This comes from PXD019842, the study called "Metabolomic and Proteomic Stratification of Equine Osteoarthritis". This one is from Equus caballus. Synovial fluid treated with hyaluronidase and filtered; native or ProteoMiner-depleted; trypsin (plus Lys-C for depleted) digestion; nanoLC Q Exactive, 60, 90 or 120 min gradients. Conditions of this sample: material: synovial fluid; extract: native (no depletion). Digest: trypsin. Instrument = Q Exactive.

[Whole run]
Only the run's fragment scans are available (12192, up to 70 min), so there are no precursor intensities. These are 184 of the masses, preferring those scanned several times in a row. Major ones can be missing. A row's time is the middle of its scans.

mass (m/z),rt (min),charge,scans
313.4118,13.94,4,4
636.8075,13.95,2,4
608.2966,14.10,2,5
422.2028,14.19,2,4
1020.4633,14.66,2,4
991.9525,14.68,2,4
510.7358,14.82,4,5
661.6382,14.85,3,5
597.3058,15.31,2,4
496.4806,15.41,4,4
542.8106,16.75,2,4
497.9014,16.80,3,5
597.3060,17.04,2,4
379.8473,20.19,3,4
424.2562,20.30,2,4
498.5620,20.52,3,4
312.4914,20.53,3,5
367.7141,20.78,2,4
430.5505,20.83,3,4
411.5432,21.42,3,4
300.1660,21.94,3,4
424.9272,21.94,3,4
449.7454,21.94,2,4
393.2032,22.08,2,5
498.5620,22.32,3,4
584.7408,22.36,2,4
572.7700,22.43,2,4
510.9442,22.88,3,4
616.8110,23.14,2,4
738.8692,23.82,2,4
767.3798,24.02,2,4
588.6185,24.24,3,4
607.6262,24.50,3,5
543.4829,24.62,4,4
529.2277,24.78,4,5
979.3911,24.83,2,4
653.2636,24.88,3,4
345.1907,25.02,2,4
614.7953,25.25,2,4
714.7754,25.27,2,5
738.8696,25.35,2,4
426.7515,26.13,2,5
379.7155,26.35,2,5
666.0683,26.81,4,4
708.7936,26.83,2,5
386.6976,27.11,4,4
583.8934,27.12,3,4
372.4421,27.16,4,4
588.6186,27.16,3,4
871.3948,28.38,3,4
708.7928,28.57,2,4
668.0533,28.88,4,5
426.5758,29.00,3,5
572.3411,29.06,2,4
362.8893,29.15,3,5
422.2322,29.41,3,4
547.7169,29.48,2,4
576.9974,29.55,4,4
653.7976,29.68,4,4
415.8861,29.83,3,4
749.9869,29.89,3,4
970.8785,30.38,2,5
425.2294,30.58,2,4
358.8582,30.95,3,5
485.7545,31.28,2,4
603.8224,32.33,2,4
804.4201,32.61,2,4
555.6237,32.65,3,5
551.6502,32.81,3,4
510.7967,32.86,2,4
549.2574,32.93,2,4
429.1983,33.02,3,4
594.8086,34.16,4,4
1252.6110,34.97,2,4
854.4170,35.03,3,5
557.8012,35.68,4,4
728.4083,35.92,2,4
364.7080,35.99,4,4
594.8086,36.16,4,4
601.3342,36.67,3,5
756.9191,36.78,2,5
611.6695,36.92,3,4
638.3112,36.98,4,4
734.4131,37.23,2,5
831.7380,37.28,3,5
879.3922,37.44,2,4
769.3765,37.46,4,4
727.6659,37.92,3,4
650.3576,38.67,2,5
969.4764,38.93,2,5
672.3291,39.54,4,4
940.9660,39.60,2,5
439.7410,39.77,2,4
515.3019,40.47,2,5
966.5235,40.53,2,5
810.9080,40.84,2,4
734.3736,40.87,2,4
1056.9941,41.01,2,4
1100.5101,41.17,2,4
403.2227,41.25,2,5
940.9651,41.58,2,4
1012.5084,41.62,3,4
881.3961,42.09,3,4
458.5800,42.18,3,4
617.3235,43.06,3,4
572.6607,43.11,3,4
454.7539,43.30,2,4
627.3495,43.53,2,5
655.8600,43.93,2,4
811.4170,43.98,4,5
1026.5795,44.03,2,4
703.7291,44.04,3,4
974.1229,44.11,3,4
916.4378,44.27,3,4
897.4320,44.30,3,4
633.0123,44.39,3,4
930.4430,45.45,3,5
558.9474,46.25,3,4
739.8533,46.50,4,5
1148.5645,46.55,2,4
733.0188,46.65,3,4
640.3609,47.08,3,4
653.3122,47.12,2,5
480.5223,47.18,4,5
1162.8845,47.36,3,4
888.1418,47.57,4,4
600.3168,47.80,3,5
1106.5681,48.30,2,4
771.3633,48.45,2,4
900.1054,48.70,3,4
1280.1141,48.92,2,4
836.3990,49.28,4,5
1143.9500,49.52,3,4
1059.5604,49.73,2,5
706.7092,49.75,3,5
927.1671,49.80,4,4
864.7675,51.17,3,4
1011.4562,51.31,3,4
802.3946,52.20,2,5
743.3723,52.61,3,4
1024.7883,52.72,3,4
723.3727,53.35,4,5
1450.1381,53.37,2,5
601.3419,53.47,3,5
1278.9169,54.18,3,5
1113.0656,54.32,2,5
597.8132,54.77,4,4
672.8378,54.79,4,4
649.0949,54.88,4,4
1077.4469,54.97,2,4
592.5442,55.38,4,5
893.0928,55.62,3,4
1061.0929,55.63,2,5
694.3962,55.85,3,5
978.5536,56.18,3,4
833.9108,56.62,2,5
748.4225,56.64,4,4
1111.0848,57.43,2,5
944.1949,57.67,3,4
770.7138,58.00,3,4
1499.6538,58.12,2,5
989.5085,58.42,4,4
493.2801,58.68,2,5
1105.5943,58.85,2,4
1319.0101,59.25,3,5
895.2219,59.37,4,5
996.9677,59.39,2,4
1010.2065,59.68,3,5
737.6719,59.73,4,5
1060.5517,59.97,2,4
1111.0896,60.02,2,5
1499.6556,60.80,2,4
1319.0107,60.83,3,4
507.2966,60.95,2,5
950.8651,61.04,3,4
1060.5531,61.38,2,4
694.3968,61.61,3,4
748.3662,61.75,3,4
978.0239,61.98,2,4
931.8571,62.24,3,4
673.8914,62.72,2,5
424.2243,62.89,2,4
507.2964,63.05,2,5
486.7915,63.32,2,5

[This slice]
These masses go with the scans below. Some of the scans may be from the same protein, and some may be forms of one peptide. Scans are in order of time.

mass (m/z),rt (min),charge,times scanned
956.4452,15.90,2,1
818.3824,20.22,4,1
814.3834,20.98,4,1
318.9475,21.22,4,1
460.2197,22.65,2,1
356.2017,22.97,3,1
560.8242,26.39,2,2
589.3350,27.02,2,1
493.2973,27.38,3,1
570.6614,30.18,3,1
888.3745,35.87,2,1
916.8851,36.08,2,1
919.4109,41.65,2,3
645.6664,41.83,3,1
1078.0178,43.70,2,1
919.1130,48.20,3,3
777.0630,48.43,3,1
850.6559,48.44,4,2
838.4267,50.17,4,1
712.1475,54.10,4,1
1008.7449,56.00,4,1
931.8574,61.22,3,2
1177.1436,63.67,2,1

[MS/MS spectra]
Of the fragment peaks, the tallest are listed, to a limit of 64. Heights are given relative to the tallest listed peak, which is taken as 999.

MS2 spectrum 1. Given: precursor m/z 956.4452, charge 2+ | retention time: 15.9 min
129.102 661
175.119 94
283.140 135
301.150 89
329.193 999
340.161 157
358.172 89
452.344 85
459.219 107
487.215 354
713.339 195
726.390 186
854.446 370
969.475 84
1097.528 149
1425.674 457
Marked peaks: 175.119 y(1)+, 283.140 b(3)-H2O+, 301.150 b(3)+, 329.193 y(3)+, 340.161 b(4)-H2O+, 358.172 b(4)+, 459.219 a(5)+, 487.215 b(5)+, 713.339 y(16)++, 726.390 y(7)+, 854.446 y(9)+, 969.475 y(10)+, 1097.528 y(12)+, 1425.674 y(16)+
Best match: GDKGEP[+15.9949]GSAGADGAPGKDGPR (confidence 0.35)
Protein: Collagen type III alpha 1 chain (COL3A1, A0A9L0T3T3), if the peptide is right

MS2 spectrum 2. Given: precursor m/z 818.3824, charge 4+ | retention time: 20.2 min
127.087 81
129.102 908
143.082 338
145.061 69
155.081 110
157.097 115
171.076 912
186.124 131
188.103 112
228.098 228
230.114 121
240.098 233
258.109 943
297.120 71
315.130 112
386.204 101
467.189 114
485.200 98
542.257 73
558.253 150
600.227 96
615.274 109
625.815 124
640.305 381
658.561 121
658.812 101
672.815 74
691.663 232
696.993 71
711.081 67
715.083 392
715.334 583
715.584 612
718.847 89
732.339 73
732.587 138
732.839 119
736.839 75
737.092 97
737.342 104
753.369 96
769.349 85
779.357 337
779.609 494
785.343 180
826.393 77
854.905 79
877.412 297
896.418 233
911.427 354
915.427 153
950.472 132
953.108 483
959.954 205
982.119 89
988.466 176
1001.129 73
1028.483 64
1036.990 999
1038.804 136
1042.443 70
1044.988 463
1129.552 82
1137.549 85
Marked peaks: 129.102 a(2)+, 157.097 b(2)+, 228.098 int(P[+15.9949]GG), 240.098 int(P[+15.9949]GS-H2O), 258.109 int(P[+15.9949]GS), 297.120 int(QGE-H2O), 315.130 int(QGE), 485.200 int(P[+15.9949]GSP[+15.9949]GG), 558.253 int(P[+15.9949]GSDGK), 625.815 y(13)++, 640.305 y(20)+++, 691.663 y(22)+++, 718.847 y(15)++, 753.369 y(24)+++, 779.357 y(34)++++, 779.609 y(34)++++ iso1, 826.393 y(17)++, 854.905 y(18)++, 877.412 y(28)+++, 896.418 y(29)+++, 911.427 y(19)++, 915.427 y(30)+++, 950.472 y(10)+, 953.108 y(31)+++, 959.954 y(20)++, 982.119 y(32)+++, 988.466 y(21)++, 1001.129 y(33)+++, 1028.483 y(22)-NH3++, 1036.990 y(22)++, 1038.804 y(34)+++, 1129.552 y(24)++
Best match: GVP[+15.9949]GSP[+15.9949]GGP[+15.9949]GSDGKPGPP[+15.9949]GSQGESGRP[+15.9949]GPP[+15.9949]GPSGPR (confidence 0.25)
Protein: Collagen type III alpha 1 chain (COL3A1, A0A9L0T3T3), if the peptide is right

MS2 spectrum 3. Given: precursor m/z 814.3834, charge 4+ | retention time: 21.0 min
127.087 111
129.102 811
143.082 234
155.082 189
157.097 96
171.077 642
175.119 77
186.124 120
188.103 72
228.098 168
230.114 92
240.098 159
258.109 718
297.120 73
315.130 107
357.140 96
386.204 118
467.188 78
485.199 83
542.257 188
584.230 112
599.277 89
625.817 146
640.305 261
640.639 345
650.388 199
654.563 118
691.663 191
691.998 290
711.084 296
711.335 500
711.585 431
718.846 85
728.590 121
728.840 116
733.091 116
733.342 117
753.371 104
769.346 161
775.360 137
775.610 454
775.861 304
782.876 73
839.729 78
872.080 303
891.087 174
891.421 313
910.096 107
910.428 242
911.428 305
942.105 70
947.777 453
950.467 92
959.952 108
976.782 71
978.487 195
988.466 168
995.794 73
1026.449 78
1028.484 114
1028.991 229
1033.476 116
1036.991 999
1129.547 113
Marked peaks: 129.102 a(2)+, 157.097 b(2)+, 175.119 y(1)+, 228.098 int(P[+15.9949]GG), 240.098 int(P[+15.9949]GS-H2O), 258.109 int(P[+15.9949]GS), 297.120 int(QGE-H2O), 315.130 int(QGE), 357.140 int(PGSD), 485.199 int(P[+15.9949]GSP[+15.9949]GG), 542.257 int(PGSDGK), 625.817 y(13)++, 640.305 b(15)++, 691.663 y(22)+++, 691.998 y(22)+++ iso1, 718.846 y(15)++, 753.371 y(24)+++, 775.360 y(34)++++, 775.610 y(34)++++ iso1, 775.861 y(34)++++ iso2, 782.876 y(16)++, 839.729 y(27)+++, 872.080 y(28)+++, 891.087 y(29)+++, 891.421 y(29)+++ iso1, 910.096 y(30)+++, 910.428 y(30)+++ iso1, 911.428 y(19)++, 947.777 y(31)+++, 950.467 y(10)+, 959.952 y(20)++, 976.782 y(32)+++, 988.466 y(21)++, 995.794 y(33)+++, 1028.484 y(22)-NH3++, 1028.991 y(22)-NH3++ iso1, 1033.476 y(34)+++, 1036.991 y(22)++, 1129.547 y(24)++
Best match: GVP[+15.9949]GSP[+15.9949]GGPGSDGKPGPP[+15.9949]GSQGESGRP[+15.9949]GPP[+15.9949]GPSGPR (confidence 0.50)
Protein: Collagen type III alpha 1 chain (COL3A1, A0A9L0T3T3), if the peptide is right

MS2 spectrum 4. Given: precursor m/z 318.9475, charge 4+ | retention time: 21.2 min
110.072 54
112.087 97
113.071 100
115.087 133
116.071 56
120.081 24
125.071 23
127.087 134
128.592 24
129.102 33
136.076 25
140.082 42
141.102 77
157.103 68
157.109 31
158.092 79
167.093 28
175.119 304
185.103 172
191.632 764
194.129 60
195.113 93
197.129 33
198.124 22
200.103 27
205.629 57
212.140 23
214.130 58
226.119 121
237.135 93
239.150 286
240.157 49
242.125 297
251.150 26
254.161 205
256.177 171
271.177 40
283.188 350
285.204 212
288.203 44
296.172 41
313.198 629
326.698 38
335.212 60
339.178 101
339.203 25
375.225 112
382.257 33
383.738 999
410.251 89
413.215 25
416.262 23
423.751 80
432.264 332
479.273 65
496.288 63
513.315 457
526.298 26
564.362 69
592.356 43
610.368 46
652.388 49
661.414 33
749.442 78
Marked peaks: 112.087 imm. R-NH3, 120.081 b(2)-NH3++, 128.592 b(2)++, 157.103 b(3)++, 157.109 y(1)-H2O+, 158.092 y(1)-NH3+, 175.119 y(1)+, 195.113 int(PP), 198.124 int(PQ-CO), 205.629 b(4)++, 214.130 int(RG), 226.119 int(PQ), 239.150 b(2)-NH3+, 254.161 int(PR), 256.177 b(2)+, 271.177 y(2)-NH3+, 285.204 a(3)+, 288.203 y(2)+, 296.172 b(3)-NH3+, 313.198 b(3)+, 326.698 y(5)-NH3++, 335.212 y(5)++, 339.203 int(PQL), 375.225 y(6)-NH3++, 382.257 a(4)+, 383.738 y(6)++, 410.251 b(4)+, 416.262 y(3)+, 423.751 y(7)-NH3++, 432.264 y(7)++, 479.273 int(PRPQ), 496.288 y(4)-NH3+, 513.315 y(4)+, 592.356 int(PRPQL), 652.388 y(5)-NH3+, 749.442 y(6)-NH3+
Best match: VRGPPPRPQLR (confidence 0.99)
Protein: Alpha-1-B glycoprotein (A1BG, F6VJR6)

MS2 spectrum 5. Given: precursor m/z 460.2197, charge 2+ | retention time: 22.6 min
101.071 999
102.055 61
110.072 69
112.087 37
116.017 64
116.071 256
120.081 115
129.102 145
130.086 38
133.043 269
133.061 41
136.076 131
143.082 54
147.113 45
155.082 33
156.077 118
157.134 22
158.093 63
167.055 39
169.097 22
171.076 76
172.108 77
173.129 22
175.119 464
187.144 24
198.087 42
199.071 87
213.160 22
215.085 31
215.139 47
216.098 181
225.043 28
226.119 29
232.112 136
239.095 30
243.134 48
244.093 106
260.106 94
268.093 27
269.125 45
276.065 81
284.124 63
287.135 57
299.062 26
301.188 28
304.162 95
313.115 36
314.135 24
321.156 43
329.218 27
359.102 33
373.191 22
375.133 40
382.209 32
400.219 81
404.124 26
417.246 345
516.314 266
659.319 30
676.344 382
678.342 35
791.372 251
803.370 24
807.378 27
Marked peaks: 101.071 a(1)+, 102.055 imm. E, 112.087 imm. R-NH3, 133.043 imm. C(cam), 158.093 y(1)-NH3+, 175.119 y(1)+, 213.160 int(VL), 215.139 int(LE-CO), 216.098 a(2)+, 232.112 int(C[+57.0215]V-CO), 243.134 int(LE), 244.093 b(2)+, 260.106 int(C[+57.0215]V), 276.065 int(DC[+57.0215]), 287.135 y(2)-NH3+, 304.162 y(2)+, 373.191 int(C[+57.0215]VL), 375.133 int(DC[+57.0215]V), 400.219 y(3)-NH3+, 404.124 b(3)+, 417.246 y(3)+, 516.314 y(4)+, 659.319 y(5)-NH3+, 676.344 y(5)+, 791.372 y(6)+
Best match: [+57.0215]-ADC[+57.0215]VLER (confidence 0.85)
Protein: Cartilage oligomeric matrix protein (COMP, F6U3D3)

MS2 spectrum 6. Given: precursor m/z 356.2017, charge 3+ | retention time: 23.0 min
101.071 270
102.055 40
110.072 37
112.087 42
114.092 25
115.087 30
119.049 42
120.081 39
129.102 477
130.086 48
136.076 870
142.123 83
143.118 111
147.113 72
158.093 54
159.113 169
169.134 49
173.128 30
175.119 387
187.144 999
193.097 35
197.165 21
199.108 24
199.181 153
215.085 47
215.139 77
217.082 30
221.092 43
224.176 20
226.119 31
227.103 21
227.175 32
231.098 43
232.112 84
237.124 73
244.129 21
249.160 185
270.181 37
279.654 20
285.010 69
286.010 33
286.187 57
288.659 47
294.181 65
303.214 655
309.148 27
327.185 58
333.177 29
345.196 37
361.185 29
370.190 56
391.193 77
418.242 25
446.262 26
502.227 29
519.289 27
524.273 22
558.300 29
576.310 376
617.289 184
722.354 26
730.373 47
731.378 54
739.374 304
Marked peaks: 102.055 imm. E, 112.087 imm. R-NH3, 129.102 y(1)-H2O+, 130.086 y(1)-NH3+, 136.076 imm. Y, 147.113 y(1)+, 187.144 a(2)+, 215.139 b(2)+, 333.177 y(3)+, 361.185 y(6)-H2O++, 370.190 y(6)++, 722.354 y(6)-NH3+, 739.374 y(6)+
Best match: TILSRYEGK (confidence 0.65)
Protein: E3 ubiquitin-protein ligase CBL (CBL, A0A9L0RL05), if the peptide is right

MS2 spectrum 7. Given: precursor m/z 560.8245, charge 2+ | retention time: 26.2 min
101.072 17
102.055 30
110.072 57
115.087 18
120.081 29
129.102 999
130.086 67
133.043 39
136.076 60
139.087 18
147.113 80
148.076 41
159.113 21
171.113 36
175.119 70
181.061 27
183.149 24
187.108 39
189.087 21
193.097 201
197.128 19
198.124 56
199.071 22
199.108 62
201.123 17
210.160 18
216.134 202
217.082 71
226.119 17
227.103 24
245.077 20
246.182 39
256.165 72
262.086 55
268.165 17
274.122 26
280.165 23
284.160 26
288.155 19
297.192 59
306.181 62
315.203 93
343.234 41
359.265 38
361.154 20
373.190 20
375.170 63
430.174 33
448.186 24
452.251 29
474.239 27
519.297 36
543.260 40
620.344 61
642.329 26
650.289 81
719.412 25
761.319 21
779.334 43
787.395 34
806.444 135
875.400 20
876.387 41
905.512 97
Marked peaks: 129.102 y(1)-H2O+, 130.086 y(1)-NH3+, 133.043 imm. C(cam), 147.113 y(1)+, 198.124 b(2)-H2O+, 199.108 b(2)-NH3+, 216.134 b(2)+, 246.182 y(2)+, 288.155 int(SVT), 297.192 b(3)-H2O+, 315.203 b(3)+, 359.265 y(3)+, 361.154 int(VTC[+57.0215]), 373.190 int(C[+57.0215]LV), 375.170 int(TC[+57.0215]L), 448.186 int(SVTC[+57.0215]), 474.239 int(VTC[+57.0215]L), 519.297 y(4)+, 620.344 y(5)+, 719.412 y(6)+, 806.444 y(7)+, 905.512 y(8)+
Best match: SKVSVTC[+57.0215]LVK (confidence 0.99)
Protein: Immunoglobulin heavy constant mu (IGHM, A0A3Q2I9S7)

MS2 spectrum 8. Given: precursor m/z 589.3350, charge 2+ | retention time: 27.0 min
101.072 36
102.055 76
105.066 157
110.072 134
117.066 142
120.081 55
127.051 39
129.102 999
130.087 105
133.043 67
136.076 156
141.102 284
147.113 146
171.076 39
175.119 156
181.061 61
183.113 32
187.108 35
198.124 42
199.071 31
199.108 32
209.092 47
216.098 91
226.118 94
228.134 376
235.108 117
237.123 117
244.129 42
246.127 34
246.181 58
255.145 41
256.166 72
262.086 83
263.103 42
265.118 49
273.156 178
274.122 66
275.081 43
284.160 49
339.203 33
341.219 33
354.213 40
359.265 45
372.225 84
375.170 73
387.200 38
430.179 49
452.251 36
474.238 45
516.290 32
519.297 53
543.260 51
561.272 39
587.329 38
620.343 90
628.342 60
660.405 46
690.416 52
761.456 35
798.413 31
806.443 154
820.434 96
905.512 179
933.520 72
Relative to scan 7, this peptide measures about 57.02 Da heavier. The peaks in common include scan 7's y(1)+, y(2)+, y(3)+, y(4)+, y(5)+, y(7)+ and y(8)+. Shifted by that mass: scan 7's b(2)+ to 273.156, b(3)+ to 372.225.
Marked peaks: 117.066 a(1)+, 129.102 y(1)-H2O+, 130.087 y(1)-NH3+, 133.043 imm. C(cam), 147.113 y(1)+, 246.181 y(2)+, 255.145 b(2)-H2O+, 273.156 b(2)+, 354.213 b(3)-H2O+, 359.265 y(3)+, 372.225 b(3)+, 375.170 int(TC[+57.0215]L), 474.238 int(VTC[+57.0215]L), 519.297 y(4)+, 620.343 y(5)+, 806.443 y(7)+, 905.512 y(8)+
Best match: [+57.0215]-SKVSVTC[+57.0215]LVK (confidence 0.50) or SK[+57.0215]VSVTC[+57.0215]LVK (confidence 0.20)
Localization is not certain.
Protein: Immunoglobulin heavy constant mu (IGHM, A0A3Q2I9S7), if the peptide is right

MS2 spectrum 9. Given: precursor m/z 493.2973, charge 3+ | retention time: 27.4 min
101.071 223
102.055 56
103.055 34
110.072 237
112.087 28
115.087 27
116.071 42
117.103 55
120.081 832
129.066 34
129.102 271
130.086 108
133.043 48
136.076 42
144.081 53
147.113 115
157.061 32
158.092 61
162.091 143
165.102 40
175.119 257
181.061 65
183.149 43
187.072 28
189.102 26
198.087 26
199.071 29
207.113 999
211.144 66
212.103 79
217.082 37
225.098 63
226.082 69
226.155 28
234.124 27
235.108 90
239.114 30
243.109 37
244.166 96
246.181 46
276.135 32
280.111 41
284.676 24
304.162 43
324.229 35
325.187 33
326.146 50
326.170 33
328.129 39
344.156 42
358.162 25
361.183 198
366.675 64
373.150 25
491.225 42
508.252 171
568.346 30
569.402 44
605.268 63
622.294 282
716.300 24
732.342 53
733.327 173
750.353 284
Marked peaks: no assignments
Best match: not identified

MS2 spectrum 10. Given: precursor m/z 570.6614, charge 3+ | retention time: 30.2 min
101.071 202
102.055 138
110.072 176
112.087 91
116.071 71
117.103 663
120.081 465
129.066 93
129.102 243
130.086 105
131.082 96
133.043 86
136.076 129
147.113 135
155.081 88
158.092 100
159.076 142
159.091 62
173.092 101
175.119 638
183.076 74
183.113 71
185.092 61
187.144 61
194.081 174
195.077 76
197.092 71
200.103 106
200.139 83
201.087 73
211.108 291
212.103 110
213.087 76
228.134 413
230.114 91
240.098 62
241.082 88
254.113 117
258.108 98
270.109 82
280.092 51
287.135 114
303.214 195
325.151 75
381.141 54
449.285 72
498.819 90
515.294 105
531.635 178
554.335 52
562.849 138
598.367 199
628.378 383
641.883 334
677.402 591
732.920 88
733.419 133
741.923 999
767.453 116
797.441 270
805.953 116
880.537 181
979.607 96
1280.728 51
Marked peaks: 101.071 imm. Q, 102.055 imm. E, 112.087 imm. R-NH3, 131.082 int(AS-CO), 155.081 int(PG), 158.092 y(1)-NH3+, 159.076 int(AS), 173.092 int(EA-CO), 175.119 y(1)+, 183.076 int(EA-H2O), 200.103 int(AQ), 200.139 a(2)+, 201.087 int(EA), 211.108 b(2)-NH3+, 212.103 int(ASA-H2O), 228.134 b(2)+, 230.114 int(ASA), 240.098 int(QE-H2O), 258.108 int(QE), 287.135 int(SAQ), 449.285 y(8)++, 498.819 y(9)++, 554.335 y(10)-NH3++, 562.849 y(10)++, 598.367 y(11)++, 628.378 y(6)+, 641.883 y(12)++, 677.402 y(13)++, 732.920 y(14)-H2O++, 733.419 y(14)-H2O++ iso1, 741.923 y(14)++, 767.453 y(7)-NH3+, 797.441 y(15)-NH3++, 805.953 y(15)++, 880.537 y(8)-NH3+, 979.607 y(9)-NH3+
Best match: VQEASAQVLRPGVSLR (confidence 0.99)
Protein: Alpha-1-B glycoprotein (A1BG, F6VJR6)

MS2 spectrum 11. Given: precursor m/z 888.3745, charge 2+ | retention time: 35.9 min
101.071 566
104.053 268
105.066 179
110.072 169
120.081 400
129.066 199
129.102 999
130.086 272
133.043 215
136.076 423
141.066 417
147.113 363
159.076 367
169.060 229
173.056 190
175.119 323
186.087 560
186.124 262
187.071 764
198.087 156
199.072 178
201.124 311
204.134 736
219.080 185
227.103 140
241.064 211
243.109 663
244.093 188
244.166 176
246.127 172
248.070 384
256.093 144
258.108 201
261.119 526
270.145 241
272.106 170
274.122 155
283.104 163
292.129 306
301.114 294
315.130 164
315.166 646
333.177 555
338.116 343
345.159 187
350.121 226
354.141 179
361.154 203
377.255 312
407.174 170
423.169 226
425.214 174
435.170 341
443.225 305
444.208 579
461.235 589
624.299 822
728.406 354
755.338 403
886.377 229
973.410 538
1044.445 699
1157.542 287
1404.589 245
Marked peaks: 101.071 imm. Q, 104.053 imm. M, 129.102 y(1)-H2O+, 130.086 y(1)-NH3+, 133.043 imm. C(cam), 136.076 imm. Y, 147.113 y(1)+, 159.076 a(2)+, 169.060 b(2)-H2O+, 173.056 int(DG), 186.087 int(GQ), 186.124 y(2)-H2O+, 187.071 b(2)+, 204.134 y(2)+, 219.080 int(SM), 244.093 b(3)+, 246.127 int(C[+57.0215]L-CO), 248.070 int(SC[+57.0215]), 258.108 int(QE), 274.122 int(C[+57.0215]L), 292.129 int(YQ), 301.114 int(DGQ), 315.130 int(QEG), 315.166 y(3)-H2O+, 333.177 y(3)+, 345.159 int(C[+57.0215]LA), 350.121 int(SMM), 354.141 b(4)-H2O+, 361.154 int(SC[+57.0215]L), 423.169 int(MYQ), 443.225 y(4)-H2O+, 444.208 y(4)-NH3+, 461.235 y(4)+, 624.299 y(5)+, 755.338 y(6)+, 886.377 y(7)+, 973.410 y(8)+, 1044.445 y(9)+, 1157.542 y(10)+, 1404.589 y(12)+
Best match: ADGQSC[+57.0215]LASMMYQEGK (confidence 0.99)
Protein: Antithrombin-III (SERPINC1, A0A9L0S3J2)

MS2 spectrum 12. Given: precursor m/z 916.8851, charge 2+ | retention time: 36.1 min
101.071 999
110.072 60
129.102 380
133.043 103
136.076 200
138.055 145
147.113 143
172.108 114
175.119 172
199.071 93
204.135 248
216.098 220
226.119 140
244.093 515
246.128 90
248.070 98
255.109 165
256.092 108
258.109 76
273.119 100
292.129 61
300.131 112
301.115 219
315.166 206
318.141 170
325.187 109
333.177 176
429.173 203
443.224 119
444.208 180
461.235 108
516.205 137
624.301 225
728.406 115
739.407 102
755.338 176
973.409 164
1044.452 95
Compared with scan 11, this peptide measures about 57.02 Da heavier. Shared peaks include scan 11's y(1)+, y(2)+, y(3)+, y(4)+, y(5)+, y(6)+, y(8)+ and y(9)+. Shifted by that mass: that scan's b(2)+ to 244.093, b(3)+ to 301.115.
Marked peaks: 101.071 a(1)+, 129.102 y(1)-H2O+, 133.043 imm. C(cam), 136.076 imm. Y, 147.113 y(1)+, 204.135 y(2)+, 216.098 a(2)+, 244.093 b(2)+, 248.070 int(SC[+57.0215]), 258.109 int(QE), 273.119 a(3)+, 292.129 int(YQ), 301.115 b(3)+, 315.166 y(3)-H2O+, 333.177 y(3)+, 429.173 b(4)+, 443.224 y(4)-H2O+, 444.208 y(4)-NH3+, 461.235 y(4)+, 516.205 b(5)+, 624.301 y(5)+, 755.338 y(6)+, 973.409 y(8)+, 1044.452 y(9)+
Best match: [+57.0215]-ADGQSC[+57.0215]LASMMYQEGK (confidence 0.70)
Protein: Antithrombin-III (SERPINC1, A0A9L0S3J2), if the peptide is right

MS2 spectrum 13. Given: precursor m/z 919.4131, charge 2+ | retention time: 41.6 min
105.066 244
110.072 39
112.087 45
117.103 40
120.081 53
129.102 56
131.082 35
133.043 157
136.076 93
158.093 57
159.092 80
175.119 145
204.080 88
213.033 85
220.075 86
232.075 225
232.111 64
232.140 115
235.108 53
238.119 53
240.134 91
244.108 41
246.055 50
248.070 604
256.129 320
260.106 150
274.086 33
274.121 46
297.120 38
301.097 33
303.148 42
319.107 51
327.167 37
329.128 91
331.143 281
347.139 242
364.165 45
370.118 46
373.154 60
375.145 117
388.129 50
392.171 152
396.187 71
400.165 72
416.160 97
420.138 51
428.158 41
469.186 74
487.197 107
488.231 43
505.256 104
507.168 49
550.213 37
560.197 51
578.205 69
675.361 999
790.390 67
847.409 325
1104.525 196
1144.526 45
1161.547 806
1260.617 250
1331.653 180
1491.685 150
Marked peaks: 112.087 imm. R-NH3, 133.043 imm. C(cam), 158.093 y(1)-NH3+, 159.092 imm. W, 175.119 y(1)+, 204.080 int(C[+57.0215]A-CO), 220.075 a(2)+, 232.075 int(C[+57.0215]A), 232.111 int(C[+57.0215]V-CO), 232.140 y(2)+, 244.108 int(GW), 248.070 b(2)+, 260.106 int(C[+57.0215]V), 274.121 int(LC[+57.0215]), 329.128 b(3)-H2O+, 331.143 int(VC[+57.0215]A), 347.139 b(3)+, 375.145 y(3)-NH3+, 392.171 y(3)+, 420.138 int(C[+57.0215]VC[+57.0215]), 488.231 y(4)-NH3+, 505.256 y(4)+, 507.168 b(4)+, 550.213 a(5)+, 560.197 b(5)-H2O+, 578.205 b(5)+, 675.361 y(6)+, 790.390 y(7)+, 847.409 y(8)+, 1104.525 y(10)+, 1144.526 y(11)-NH3+, 1161.547 y(11)+, 1260.617 y(12)+, 1331.653 y(13)+, 1491.685 y(14)+
Best match: SC[+57.0215]VC[+57.0215]AVGWAGN[+0.9840]GLLC[+57.0215]GR (confidence 0.99)
Protein: Cartilage oligomeric matrix protein (COMP, F6U3D3)

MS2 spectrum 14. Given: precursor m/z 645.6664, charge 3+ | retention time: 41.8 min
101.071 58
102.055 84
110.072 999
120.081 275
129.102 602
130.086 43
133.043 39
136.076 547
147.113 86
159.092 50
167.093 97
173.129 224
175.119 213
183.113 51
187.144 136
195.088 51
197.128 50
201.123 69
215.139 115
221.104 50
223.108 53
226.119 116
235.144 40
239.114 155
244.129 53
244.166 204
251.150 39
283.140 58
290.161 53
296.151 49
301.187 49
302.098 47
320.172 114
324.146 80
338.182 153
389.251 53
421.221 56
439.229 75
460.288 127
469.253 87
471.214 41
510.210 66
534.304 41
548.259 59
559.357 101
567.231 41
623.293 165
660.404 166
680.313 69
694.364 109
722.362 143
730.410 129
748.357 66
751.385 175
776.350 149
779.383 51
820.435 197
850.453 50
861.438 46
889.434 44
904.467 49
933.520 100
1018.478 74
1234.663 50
Marked peaks: 101.071 imm. Q, 110.072 imm. H, 129.102 y(1)-H2O+, 130.086 y(1)-NH3+, 136.076 imm. Y, 147.113 y(1)+, 159.092 imm. W, 283.140 int(GPQ), 296.151 a(2)+, 324.146 b(2)+, 469.253 y(4)+, 510.210 b(4)+, 548.259 int(PQH[+57.0215]AG), 623.293 b(5)+, 694.364 y(6)+, 722.362 b(6)+, 751.385 y(7)+, 850.453 y(8)+, 904.467 b(8)-H2O+
Best match: HWADLVLSYVGPQH[+57.0215]AGK (confidence 0.70)
Protein: Alpha-1-B glycoprotein (A1BG, F6VJR6), if the peptide is right

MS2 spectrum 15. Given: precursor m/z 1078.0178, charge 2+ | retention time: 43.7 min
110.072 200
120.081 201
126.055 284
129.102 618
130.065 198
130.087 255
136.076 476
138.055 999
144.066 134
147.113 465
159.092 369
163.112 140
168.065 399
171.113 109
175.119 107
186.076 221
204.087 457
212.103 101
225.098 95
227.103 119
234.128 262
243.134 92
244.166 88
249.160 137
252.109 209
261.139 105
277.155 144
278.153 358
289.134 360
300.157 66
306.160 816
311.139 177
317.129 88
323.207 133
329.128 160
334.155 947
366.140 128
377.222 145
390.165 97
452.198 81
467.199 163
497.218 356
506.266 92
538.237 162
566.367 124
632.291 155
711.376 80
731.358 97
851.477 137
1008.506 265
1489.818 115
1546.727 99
Marked peaks: 110.072 imm. H, 120.081 imm. F, 129.102 y(1)-H2O+, 130.087 y(1)-NH3+, 136.076 imm. Y, 147.113 y(1)+, 159.092 imm. W, 278.153 y(2)+, 306.160 a(2)+, 334.155 b(2)+, 377.222 y(3)+, 390.165 int(PEY), 497.218 b(3)+, 506.266 y(4)+, 632.291 int(PEYLE), 731.358 int(PEYLEV), 1008.506 y(8)+
Best match: WFYIAGASHNPEYLEVMK (confidence 0.90)
Protein: Lipocalin/cytosolic fatty-acid binding domain-containing protein (LOC100050100, A0A9L0RPN5)

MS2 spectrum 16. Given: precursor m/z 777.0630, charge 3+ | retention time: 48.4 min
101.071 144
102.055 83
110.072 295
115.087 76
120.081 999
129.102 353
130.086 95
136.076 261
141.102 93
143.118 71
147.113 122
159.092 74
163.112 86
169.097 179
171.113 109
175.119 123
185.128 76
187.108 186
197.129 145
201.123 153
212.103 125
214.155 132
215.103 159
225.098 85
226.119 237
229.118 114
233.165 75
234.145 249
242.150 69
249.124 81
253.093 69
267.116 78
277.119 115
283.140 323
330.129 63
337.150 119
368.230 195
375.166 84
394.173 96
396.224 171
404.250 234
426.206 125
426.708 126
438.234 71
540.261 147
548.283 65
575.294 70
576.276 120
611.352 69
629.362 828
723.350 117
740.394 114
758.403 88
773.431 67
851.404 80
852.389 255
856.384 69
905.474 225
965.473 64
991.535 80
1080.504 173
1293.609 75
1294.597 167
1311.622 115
Marked peaks: 101.071 a(1)+, 102.055 imm. E, 110.072 imm. H, 120.081 imm. F, 129.102 y(1)-H2O+, 130.086 y(1)-NH3+, 143.118 int(GI-CO), 147.113 y(1)+, 171.113 int(GI), 187.108 int(VD-CO), 201.123 int(IS), 214.155 a(2)+, 215.103 int(VD), 225.098 int(DH-CO), 226.119 int(PQ), 229.118 int(ID), 234.145 y(2)+, 242.150 b(2)+, 249.124 int(FE-CO), 253.093 int(DH), 277.119 int(FE), 283.140 int(PQG), 330.129 int(DVD), 396.224 int(PQGI), 404.250 y(4)+, 426.206 b(7)-H2O++, 426.708 b(7)-H2O++ iso1, 438.234 b(4)-H2O+, 540.261 b(9)-H2O++, 575.294 b(5)-H2O+, 576.276 b(5)-NH3+, 611.352 y(6)-H2O+, 629.362 y(6)+, 723.350 b(6)-NH3+, 740.394 y(7)-H2O+, 758.403 y(7)+, 851.404 b(7)-H2O+, 852.389 b(7)-NH3+, 905.474 y(8)+, 965.473 b(8)-NH3+, 1080.504 b(9)-NH3+, 1293.609 b(11)-H2O+, 1294.597 b(11)-NH3+, 1311.622 b(11)+
Best match: QLVDHFEIDVDIFEPQGISK (confidence 0.90)
Protein: Inter-alpha-trypsin inhibitor heavy chain H1 (ITIH1, A0A9L0S1S1)

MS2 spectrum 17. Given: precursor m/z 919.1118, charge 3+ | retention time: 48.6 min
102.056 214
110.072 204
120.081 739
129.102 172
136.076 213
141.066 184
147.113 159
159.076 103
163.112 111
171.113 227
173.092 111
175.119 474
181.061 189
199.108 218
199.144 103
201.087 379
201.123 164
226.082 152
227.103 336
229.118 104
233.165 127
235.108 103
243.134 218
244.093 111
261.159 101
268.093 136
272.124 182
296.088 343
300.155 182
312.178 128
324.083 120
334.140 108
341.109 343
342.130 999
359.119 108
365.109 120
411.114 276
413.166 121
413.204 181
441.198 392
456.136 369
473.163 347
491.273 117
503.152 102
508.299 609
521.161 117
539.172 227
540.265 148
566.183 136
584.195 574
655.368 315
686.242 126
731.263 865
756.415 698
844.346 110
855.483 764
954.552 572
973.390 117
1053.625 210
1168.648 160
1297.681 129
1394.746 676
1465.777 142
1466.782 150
Marked peaks: 102.056 imm. E, 110.072 imm. H, 120.081 imm. F, 159.076 a(1)+, 171.113 int(VA), 173.092 int(AE-CO), 175.119 y(1)+, 199.108 int(PE-CO), 199.144 int(VV), 201.087 int(AE), 201.123 int(VT), 226.082 b(2)-H2O+, 227.103 int(PE), 229.118 int(EV), 233.165 int(FL-CO), 243.134 int(LE), 244.093 b(2)+, 261.159 int(FL), 272.124 int(AEA), 300.155 int(EVA), 312.178 y(2)+, 341.109 b(3)-H2O+, 342.130 int(PED), 359.119 b(3)+, 413.166 int(APED), 441.198 int(PEDV), 456.136 b(4)-H2O+, 491.273 y(4)-NH3+, 508.299 y(4)+, 540.265 int(PEDVV), 584.195 b(5)-H2O+, 655.368 y(5)+, 731.263 b(6)-H2O+, 756.415 y(6)+, 844.346 b(7)-H2O+, 855.483 y(7)+, 954.552 y(8)+, 973.390 b(8)-H2O+, 1053.625 y(9)+, 1168.648 y(10)+, 1297.681 y(11)+, 1394.746 y(12)+, 1465.777 y(13)+, 1466.782 y(13)+ iso1
Best match: E[+57.0215]GDDQFLEVAEAPEDVVVTFPVHR (confidence 0.35) or [+57.0215]-EGDDQFLEVAEAPEDVVVTFPVHR (confidence 0.30)
Localization is not certain.
Protein: Alpha-1-B glycoprotein (A1BG, F6VJR6), if the peptide is right

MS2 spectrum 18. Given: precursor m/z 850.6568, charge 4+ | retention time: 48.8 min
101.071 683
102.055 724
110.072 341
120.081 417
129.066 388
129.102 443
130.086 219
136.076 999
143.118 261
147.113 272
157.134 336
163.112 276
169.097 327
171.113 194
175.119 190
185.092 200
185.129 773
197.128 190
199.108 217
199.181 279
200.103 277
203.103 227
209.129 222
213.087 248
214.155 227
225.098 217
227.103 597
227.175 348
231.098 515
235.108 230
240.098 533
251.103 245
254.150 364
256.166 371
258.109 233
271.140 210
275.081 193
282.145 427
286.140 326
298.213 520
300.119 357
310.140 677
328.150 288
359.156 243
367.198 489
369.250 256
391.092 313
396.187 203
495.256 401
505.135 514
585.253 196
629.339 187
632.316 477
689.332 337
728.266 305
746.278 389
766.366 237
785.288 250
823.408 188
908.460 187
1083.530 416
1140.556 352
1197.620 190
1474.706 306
Marked peaks: 101.071 a(1)+, 102.055 imm. E, 110.072 imm. H, 129.102 y(1)-H2O+, 130.086 y(1)-NH3+, 136.076 imm. Y, 147.113 y(1)+, 214.155 a(2)+, 256.166 int(AAL), 271.140 int(QAA), 286.140 int(AVD), 298.213 int(ALL), 310.140 int(PET-H2O), 328.150 int(PET), 359.156 int(TEQ), 367.198 y(3)+, 369.250 int(AALL), 391.092 int(C[+57.0215]DD), 495.256 y(4)+, 505.135 int(NC[+57.0215]DD), 585.253 int(PETEQ), 632.316 y(5)+, 728.266 b(6)-H2O+, 746.278 b(6)+, 766.366 y(12)++, 1140.556 y(9)+
Best match: QLNC[+57.0215]DDPETEQAALLAVDYINSH[+57.0215]IHQGYK (confidence 0.15) or [+57.0215]-QLNC[+57.0215]DDPETEQAALLAVDYINSHIHQGYK (confidence 0.10) or QLNC[+57.0215]DDPETEQAALLAVDYINSHIH[+57.0215]QGYK (confidence 0.05)
Localization is not certain.
Protein: Alpha-2-HS-glycoprotein (AHSG, A0A5F5Q0V8), if the peptide is right

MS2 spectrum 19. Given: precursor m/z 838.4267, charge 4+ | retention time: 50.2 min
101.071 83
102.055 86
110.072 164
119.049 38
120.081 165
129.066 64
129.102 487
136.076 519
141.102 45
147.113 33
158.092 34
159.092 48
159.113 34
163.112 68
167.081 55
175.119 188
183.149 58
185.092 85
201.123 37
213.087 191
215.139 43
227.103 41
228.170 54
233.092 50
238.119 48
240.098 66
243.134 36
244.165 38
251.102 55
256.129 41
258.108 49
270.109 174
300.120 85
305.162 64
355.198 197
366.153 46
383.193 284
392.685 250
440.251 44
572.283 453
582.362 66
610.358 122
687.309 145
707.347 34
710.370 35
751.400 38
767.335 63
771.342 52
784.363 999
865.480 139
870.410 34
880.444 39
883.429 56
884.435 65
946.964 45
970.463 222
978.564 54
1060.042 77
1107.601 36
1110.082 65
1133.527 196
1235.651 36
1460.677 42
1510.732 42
Marked peaks: 101.071 imm. Q, 102.055 imm. E, 110.072 imm. H, 120.081 imm. F, 136.076 imm. Y, 158.092 y(1)-NH3+, 167.081 int(PS-H2O), 175.119 y(1)+, 185.092 int(PS), 213.087 int(PD), 215.139 int(LE-CO), 228.170 b(2)+, 233.092 int(YS-H2O), 238.119 int(PSA-H2O), 240.098 int(EQ-H2O), 243.134 int(LE), 251.102 int(YS), 256.129 int(PSA), 258.108 int(EQ), 270.109 int(PDG), 300.120 int(PDS), 305.162 y(2)-NH3+, 355.198 int(GLPS), 366.153 int(HNN), 383.193 int(PDGL), 392.685 y(6)++, 440.251 b(4)+, 572.283 y(4)+, 582.362 a(6)+, 610.358 b(6)+, 687.309 y(5)+, 767.335 y(6)-NH3+, 784.363 y(6)+, 865.480 b(9)+, 883.429 y(7)+, 970.463 y(8)+, 978.564 b(10)+, 1060.042 b(19)++, 1107.601 b(11)+, 1133.527 y(9)+, 1235.651 b(12)+, 1460.677 y(12)+
Best match: KVPDGLPSALEQLYLEHNNVYSVPDSYFR (confidence 0.99)
Protein: Fibromodulin (FMOD, A2Q126)

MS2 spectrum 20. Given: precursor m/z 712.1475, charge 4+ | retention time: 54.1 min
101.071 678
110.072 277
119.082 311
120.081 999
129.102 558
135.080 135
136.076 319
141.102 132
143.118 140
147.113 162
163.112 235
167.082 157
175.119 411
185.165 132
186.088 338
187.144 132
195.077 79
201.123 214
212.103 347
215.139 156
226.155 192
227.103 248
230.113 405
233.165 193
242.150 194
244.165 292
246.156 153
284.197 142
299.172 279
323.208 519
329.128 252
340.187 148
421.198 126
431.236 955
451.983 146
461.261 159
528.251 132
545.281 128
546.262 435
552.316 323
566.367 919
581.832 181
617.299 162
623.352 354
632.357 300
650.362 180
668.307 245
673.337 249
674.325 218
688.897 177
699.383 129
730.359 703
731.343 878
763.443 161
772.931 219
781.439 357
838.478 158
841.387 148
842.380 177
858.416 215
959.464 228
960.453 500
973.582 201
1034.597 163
Marked peaks: 101.071 imm. Q, 110.072 imm. H, 175.119 y(1)+, 186.088 int(GGA), 201.123 a(2)+, 212.103 b(4)++, 246.156 y(2)+, 284.197 int(GLL), 299.172 int(IQG), 421.198 y(9)-NH3++, 431.236 y(4)+, 461.261 b(9)++, 528.251 y(5)-NH3+, 545.281 y(5)+, 581.832 b(11)++, 623.352 b(12)-H2O++, 632.357 b(12)++, 650.362 b(6)+, 673.337 y(7)+, 688.897 b(13)++, 730.359 y(8)+, 763.443 b(7)+, 772.931 b(15)-NH3++, 781.439 b(15)++, 841.387 y(9)-NH3+, 858.416 y(9)+, 959.464 y(10)+, 1034.597 b(10)+
Best match: LDGHKVLSALQTIQGLLVTQGGANGQAR (confidence 0.99)
Protein: Angiotensinogen (AGT, F6W4R2)
Apparently also in the isolation window: C[+57.0215]PAPELPGGPSVFIFPPKPK, 3+, precursor 712.39. Ions: 147.113 y(1)+, 244.165 y(2)+, 329.128 b(3)+, 566.367 y(5)+, 668.307 b(6)+, 973.582 y(8)+

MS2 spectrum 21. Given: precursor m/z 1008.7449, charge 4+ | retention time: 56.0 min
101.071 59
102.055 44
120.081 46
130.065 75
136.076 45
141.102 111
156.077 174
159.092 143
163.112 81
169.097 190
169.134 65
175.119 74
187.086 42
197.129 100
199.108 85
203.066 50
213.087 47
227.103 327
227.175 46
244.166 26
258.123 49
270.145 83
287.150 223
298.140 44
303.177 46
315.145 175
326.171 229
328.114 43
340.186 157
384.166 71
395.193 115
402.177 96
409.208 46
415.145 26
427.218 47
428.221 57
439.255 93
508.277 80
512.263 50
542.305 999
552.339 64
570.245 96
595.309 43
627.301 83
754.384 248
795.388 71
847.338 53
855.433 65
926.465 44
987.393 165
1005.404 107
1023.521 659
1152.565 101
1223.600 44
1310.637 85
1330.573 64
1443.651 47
Marked peaks: 101.071 a(1)+, 102.055 imm. E, 141.102 int(AP-CO), 159.092 imm. W, 169.097 int(AP), 169.134 int(PV-CO), 175.119 y(1)+, 197.129 int(PV), 199.108 int(TP), 203.066 int(DS), 213.087 int(PD), 227.103 int(PE), 227.175 int(LL), 270.145 int(PAT), 287.150 a(2)+, 298.140 int(APE), 303.177 y(3)+, 315.145 b(2)+, 326.171 int(PVE), 340.186 int(PEL), 384.166 b(3)-H2O+, 395.193 int(PAPE), 402.177 b(3)+, 427.218 int(PELS), 428.221 y(9)++, 439.255 int(PVEL), 508.277 int(PAPEL), 512.263 y(11)++, 542.305 y(6)+, 552.339 int(PVELL), 570.245 b(4)-H2O+, 595.309 int(PAPELS), 627.301 int(PELSAE), 754.384 y(8)+, 847.338 b(7)+, 855.433 y(9)+, 926.465 y(10)+, 987.393 b(9)-H2O+, 1005.404 b(9)+, 1023.521 y(11)+, 1152.565 y(12)+, 1223.600 y(13)+, 1310.637 y(14)+, 1330.573 b(12)+, 1443.651 b(13)+
Best match: [+57.0215]-AWSWSGDSAPVELLLSDETLPAPELSAEPATPDPAAGAR (confidence 0.35)
Protein: Alpha-1-B glycoprotein (A1BG, F6VJR6), if the peptide is right

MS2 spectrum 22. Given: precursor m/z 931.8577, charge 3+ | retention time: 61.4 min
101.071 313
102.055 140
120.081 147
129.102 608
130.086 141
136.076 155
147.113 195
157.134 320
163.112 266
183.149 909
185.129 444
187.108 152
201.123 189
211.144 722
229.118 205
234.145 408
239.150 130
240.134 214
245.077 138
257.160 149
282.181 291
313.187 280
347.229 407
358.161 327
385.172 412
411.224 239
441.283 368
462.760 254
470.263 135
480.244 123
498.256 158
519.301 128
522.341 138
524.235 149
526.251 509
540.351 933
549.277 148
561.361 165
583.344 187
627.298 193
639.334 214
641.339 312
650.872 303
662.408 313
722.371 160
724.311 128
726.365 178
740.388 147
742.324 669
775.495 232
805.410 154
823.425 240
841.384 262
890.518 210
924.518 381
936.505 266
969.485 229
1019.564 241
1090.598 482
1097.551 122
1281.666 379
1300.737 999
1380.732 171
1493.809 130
Marked peaks: 101.071 imm. Q, 102.055 imm. E, 129.102 y(1)-H2O+, 130.086 y(1)-NH3+, 147.113 y(1)+, 157.134 a(2)+, 183.149 int(LP-CO), 185.129 b(2)+, 201.123 int(LS), 211.144 int(LP), 229.118 int(DL), 234.145 y(2)+, 245.077 int(ED), 257.160 int(QK), 282.181 int(PLA), 313.187 b(3)+, 347.229 y(3)+, 358.161 int(DLE), 385.172 int(PTAD), 411.224 int(PLAE), 441.283 b(4)+, 462.760 b(9)++, 498.256 int(PTADL), 519.301 b(10)++, 522.341 b(5)-H2O+, 526.251 int(PLAED), 540.351 b(5)+, 561.361 y(5)+, 627.298 int(PTADLE), 639.334 int(PLAEDI), 641.339 b(12)++, 650.872 y(12)++, 662.408 y(6)+, 775.495 y(7)+, 890.518 y(8)+, 924.518 b(9)+, 1019.564 y(9)+, 1090.598 y(10)+, 1281.666 b(12)+, 1300.737 y(12)+, 1380.732 b(13)+, 1493.809 b(14)+
Best match: LAQKVPTADLEDVLPLAEDITTILSK (confidence 0.99)
Protein: Vitamin D-binding protein (GC, F6T0P6)

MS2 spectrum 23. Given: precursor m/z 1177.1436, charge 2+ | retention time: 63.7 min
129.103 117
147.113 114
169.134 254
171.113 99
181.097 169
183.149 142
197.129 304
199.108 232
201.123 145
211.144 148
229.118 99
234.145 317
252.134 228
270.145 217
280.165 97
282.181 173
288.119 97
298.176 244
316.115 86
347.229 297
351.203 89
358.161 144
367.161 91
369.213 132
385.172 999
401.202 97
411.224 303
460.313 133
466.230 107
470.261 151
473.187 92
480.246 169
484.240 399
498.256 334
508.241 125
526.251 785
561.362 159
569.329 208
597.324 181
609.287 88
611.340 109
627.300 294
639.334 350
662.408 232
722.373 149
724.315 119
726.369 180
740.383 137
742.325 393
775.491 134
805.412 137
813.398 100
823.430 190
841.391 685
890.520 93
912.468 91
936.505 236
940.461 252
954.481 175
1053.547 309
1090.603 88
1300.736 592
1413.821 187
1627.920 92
Against scan 22, the neutral mass is about 440.28 Da lighter. Recurring here: scan 22's y(2)+, y(3)+, y(5)+, y(6)+, y(7)+, y(8)+, y(10)+ and y(12)+. Shifted by that mass: scan 22's b(9)+ to 484.240 (b(5)+ here), b(12)+ to 841.391 (b(8)+ here), b(13)+ to 940.461 (b(9)+ here), b(14)+ to 1053.547 (b(10)+ here).
Marked peaks: 129.103 y(1)-H2O+, 147.113 y(1)+, 169.134 a(2)+, 171.113 int(PT-CO), 181.097 int(PT-H2O), 183.149 int(LP-CO), 197.129 b(2)+, 199.108 int(PT), 201.123 int(LS), 211.144 int(LP), 229.118 int(DL), 234.145 y(2)+, 252.134 int(PTA-H2O), 270.145 int(PTA), 280.165 b(3)-H2O+, 282.181 int(PLA), 288.119 int(TAD), 298.176 b(3)+, 316.115 int(AED), 347.229 y(3)+, 351.203 b(4)-H2O+, 358.161 int(DLE), 369.213 b(4)+, 385.172 int(PTAD), 401.202 int(TADL), 411.224 int(PLAE), 460.313 y(4)+, 466.230 b(5)-H2O+, 473.187 int(DLED), 484.240 b(5)+, 498.256 int(PTADL), 526.251 int(PLAED), 561.362 y(5)+, 569.329 a(6)+, 597.324 b(6)+, 627.300 int(PTADLE), 639.334 int(PLAEDI), 662.408 y(6)+, 726.369 b(7)+, 775.491 y(7)+, 813.398 a(8)+, 841.391 b(8)+, 890.520 y(8)+, 912.468 a(9)+, 940.461 b(9)+, 1053.547 b(10)+, 1090.603 y(10)+, 1300.736 y(12)+, 1413.821 y(13)+, 1627.920 y(15)+
Best match: VPTADLEDVLPLAEDITTILSK (confidence 0.99)
Protein: Vitamin D-binding protein (GC, F6T0P6)

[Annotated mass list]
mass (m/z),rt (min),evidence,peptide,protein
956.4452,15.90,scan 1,GDKGEP[+15.9949]GSAGADGAPGKDGPR (only a guess),"COL3A1, if the peptide is right"
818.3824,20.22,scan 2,GVP[+15.9949]GSP[+15.9949]GGP[+15.9949]GSDGKPGPP[+15.9949]GSQGESGRP[+15.9949]GPP[+15.9949]GPSGPR (only a guess),"COL3A1, if the peptide is right"
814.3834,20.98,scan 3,GVP[+15.9949]GSP[+15.9949]GGPGSDGKPGPP[+15.9949]GSQGESGRP[+15.9949]GPP[+15.9949]GPSGPR (uncertain),"COL3A1, if the peptide is right"
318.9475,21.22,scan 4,VRGPPPRPQLR,A1BG
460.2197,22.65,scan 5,[+57.0215]-ADC[+57.0215]VLER,COMP
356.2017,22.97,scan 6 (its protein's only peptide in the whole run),TILSRYEGK (uncertain),"CBL, if the peptide is right (rests on one peptide)"
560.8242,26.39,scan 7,SKVSVTC[+57.0215]LVK,IGHM
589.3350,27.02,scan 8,[+57.0215]-SKVSVTC[+57.0215]LVK (uncertain),"IGHM, if the peptide is right"
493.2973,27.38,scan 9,unknown,-
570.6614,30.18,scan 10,VQEASAQVLRPGVSLR,A1BG
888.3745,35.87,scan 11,ADGQSC[+57.0215]LASMMYQEGK,SERPINC1
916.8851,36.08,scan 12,[+57.0215]-ADGQSC[+57.0215]LASMMYQEGK (uncertain),"SERPINC1, if the peptide is right"
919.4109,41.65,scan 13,SC[+57.0215]VC[+57.0215]AVGWAGN[+0.9840]GLLC[+57.0215]GR,COMP
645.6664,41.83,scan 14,HWADLVLSYVGPQH[+57.0215]AGK (uncertain),"A1BG, if the peptide is right"
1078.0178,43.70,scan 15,WFYIAGASHNPEYLEVMK,Lipocalin/cytosolic fatty-acid binding domain-containing protein (A0A9L0RPN5)
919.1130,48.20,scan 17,E[+57.0215]GDDQFLEVAEAPEDVVVTFPVHR (only a guess),"A1BG, if the peptide is right"
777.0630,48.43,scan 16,QLVDHFEIDVDIFEPQGISK,ITIH1
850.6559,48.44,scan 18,QLNC[+57.0215]DDPETEQAALLAVDYINSH[+57.0215]IHQGYK (only a guess),"AHSG, if the peptide is right"
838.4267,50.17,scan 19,KVPDGLPSALEQLYLEHNNVYSVPDSYFR,FMOD
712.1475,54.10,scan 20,LDGHKVLSALQTIQGLLVTQGGANGQAR,AGT
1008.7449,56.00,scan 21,[+57.0215]-AWSWSGDSAPVELLLSDETLPAPELSAEPATPDPAAGAR (only a guess),"A1BG, if the peptide is right"
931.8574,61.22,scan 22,LAQKVPTADLEDVLPLAEDITTILSK,Vitamin D-binding protein (F6T0P6)
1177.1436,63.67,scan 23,VPTADLEDVLPLAEDITTILSK,Vitamin D-binding protein (F6T0P6)

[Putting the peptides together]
- Scans 4 and 10: 2 peptides of Alpha-1-B glycoprotein (A1BG, F6VJR6). These scans cover residues 217-232 and 406-416 of its 506 residues. Scans 14, 17 and 21 may belong here too.
- Scans 5 and 13: 2 peptides of Cartilage oligomeric matrix protein (COMP, F6U3D3). These scans cover residues 245-251 and 256-272 of its 761 residues.
- Scans 22 and 23: 2 peptides of Vitamin D-binding protein (GC, F6T0P6). These scans cover residues 253-278 of its 488 residues.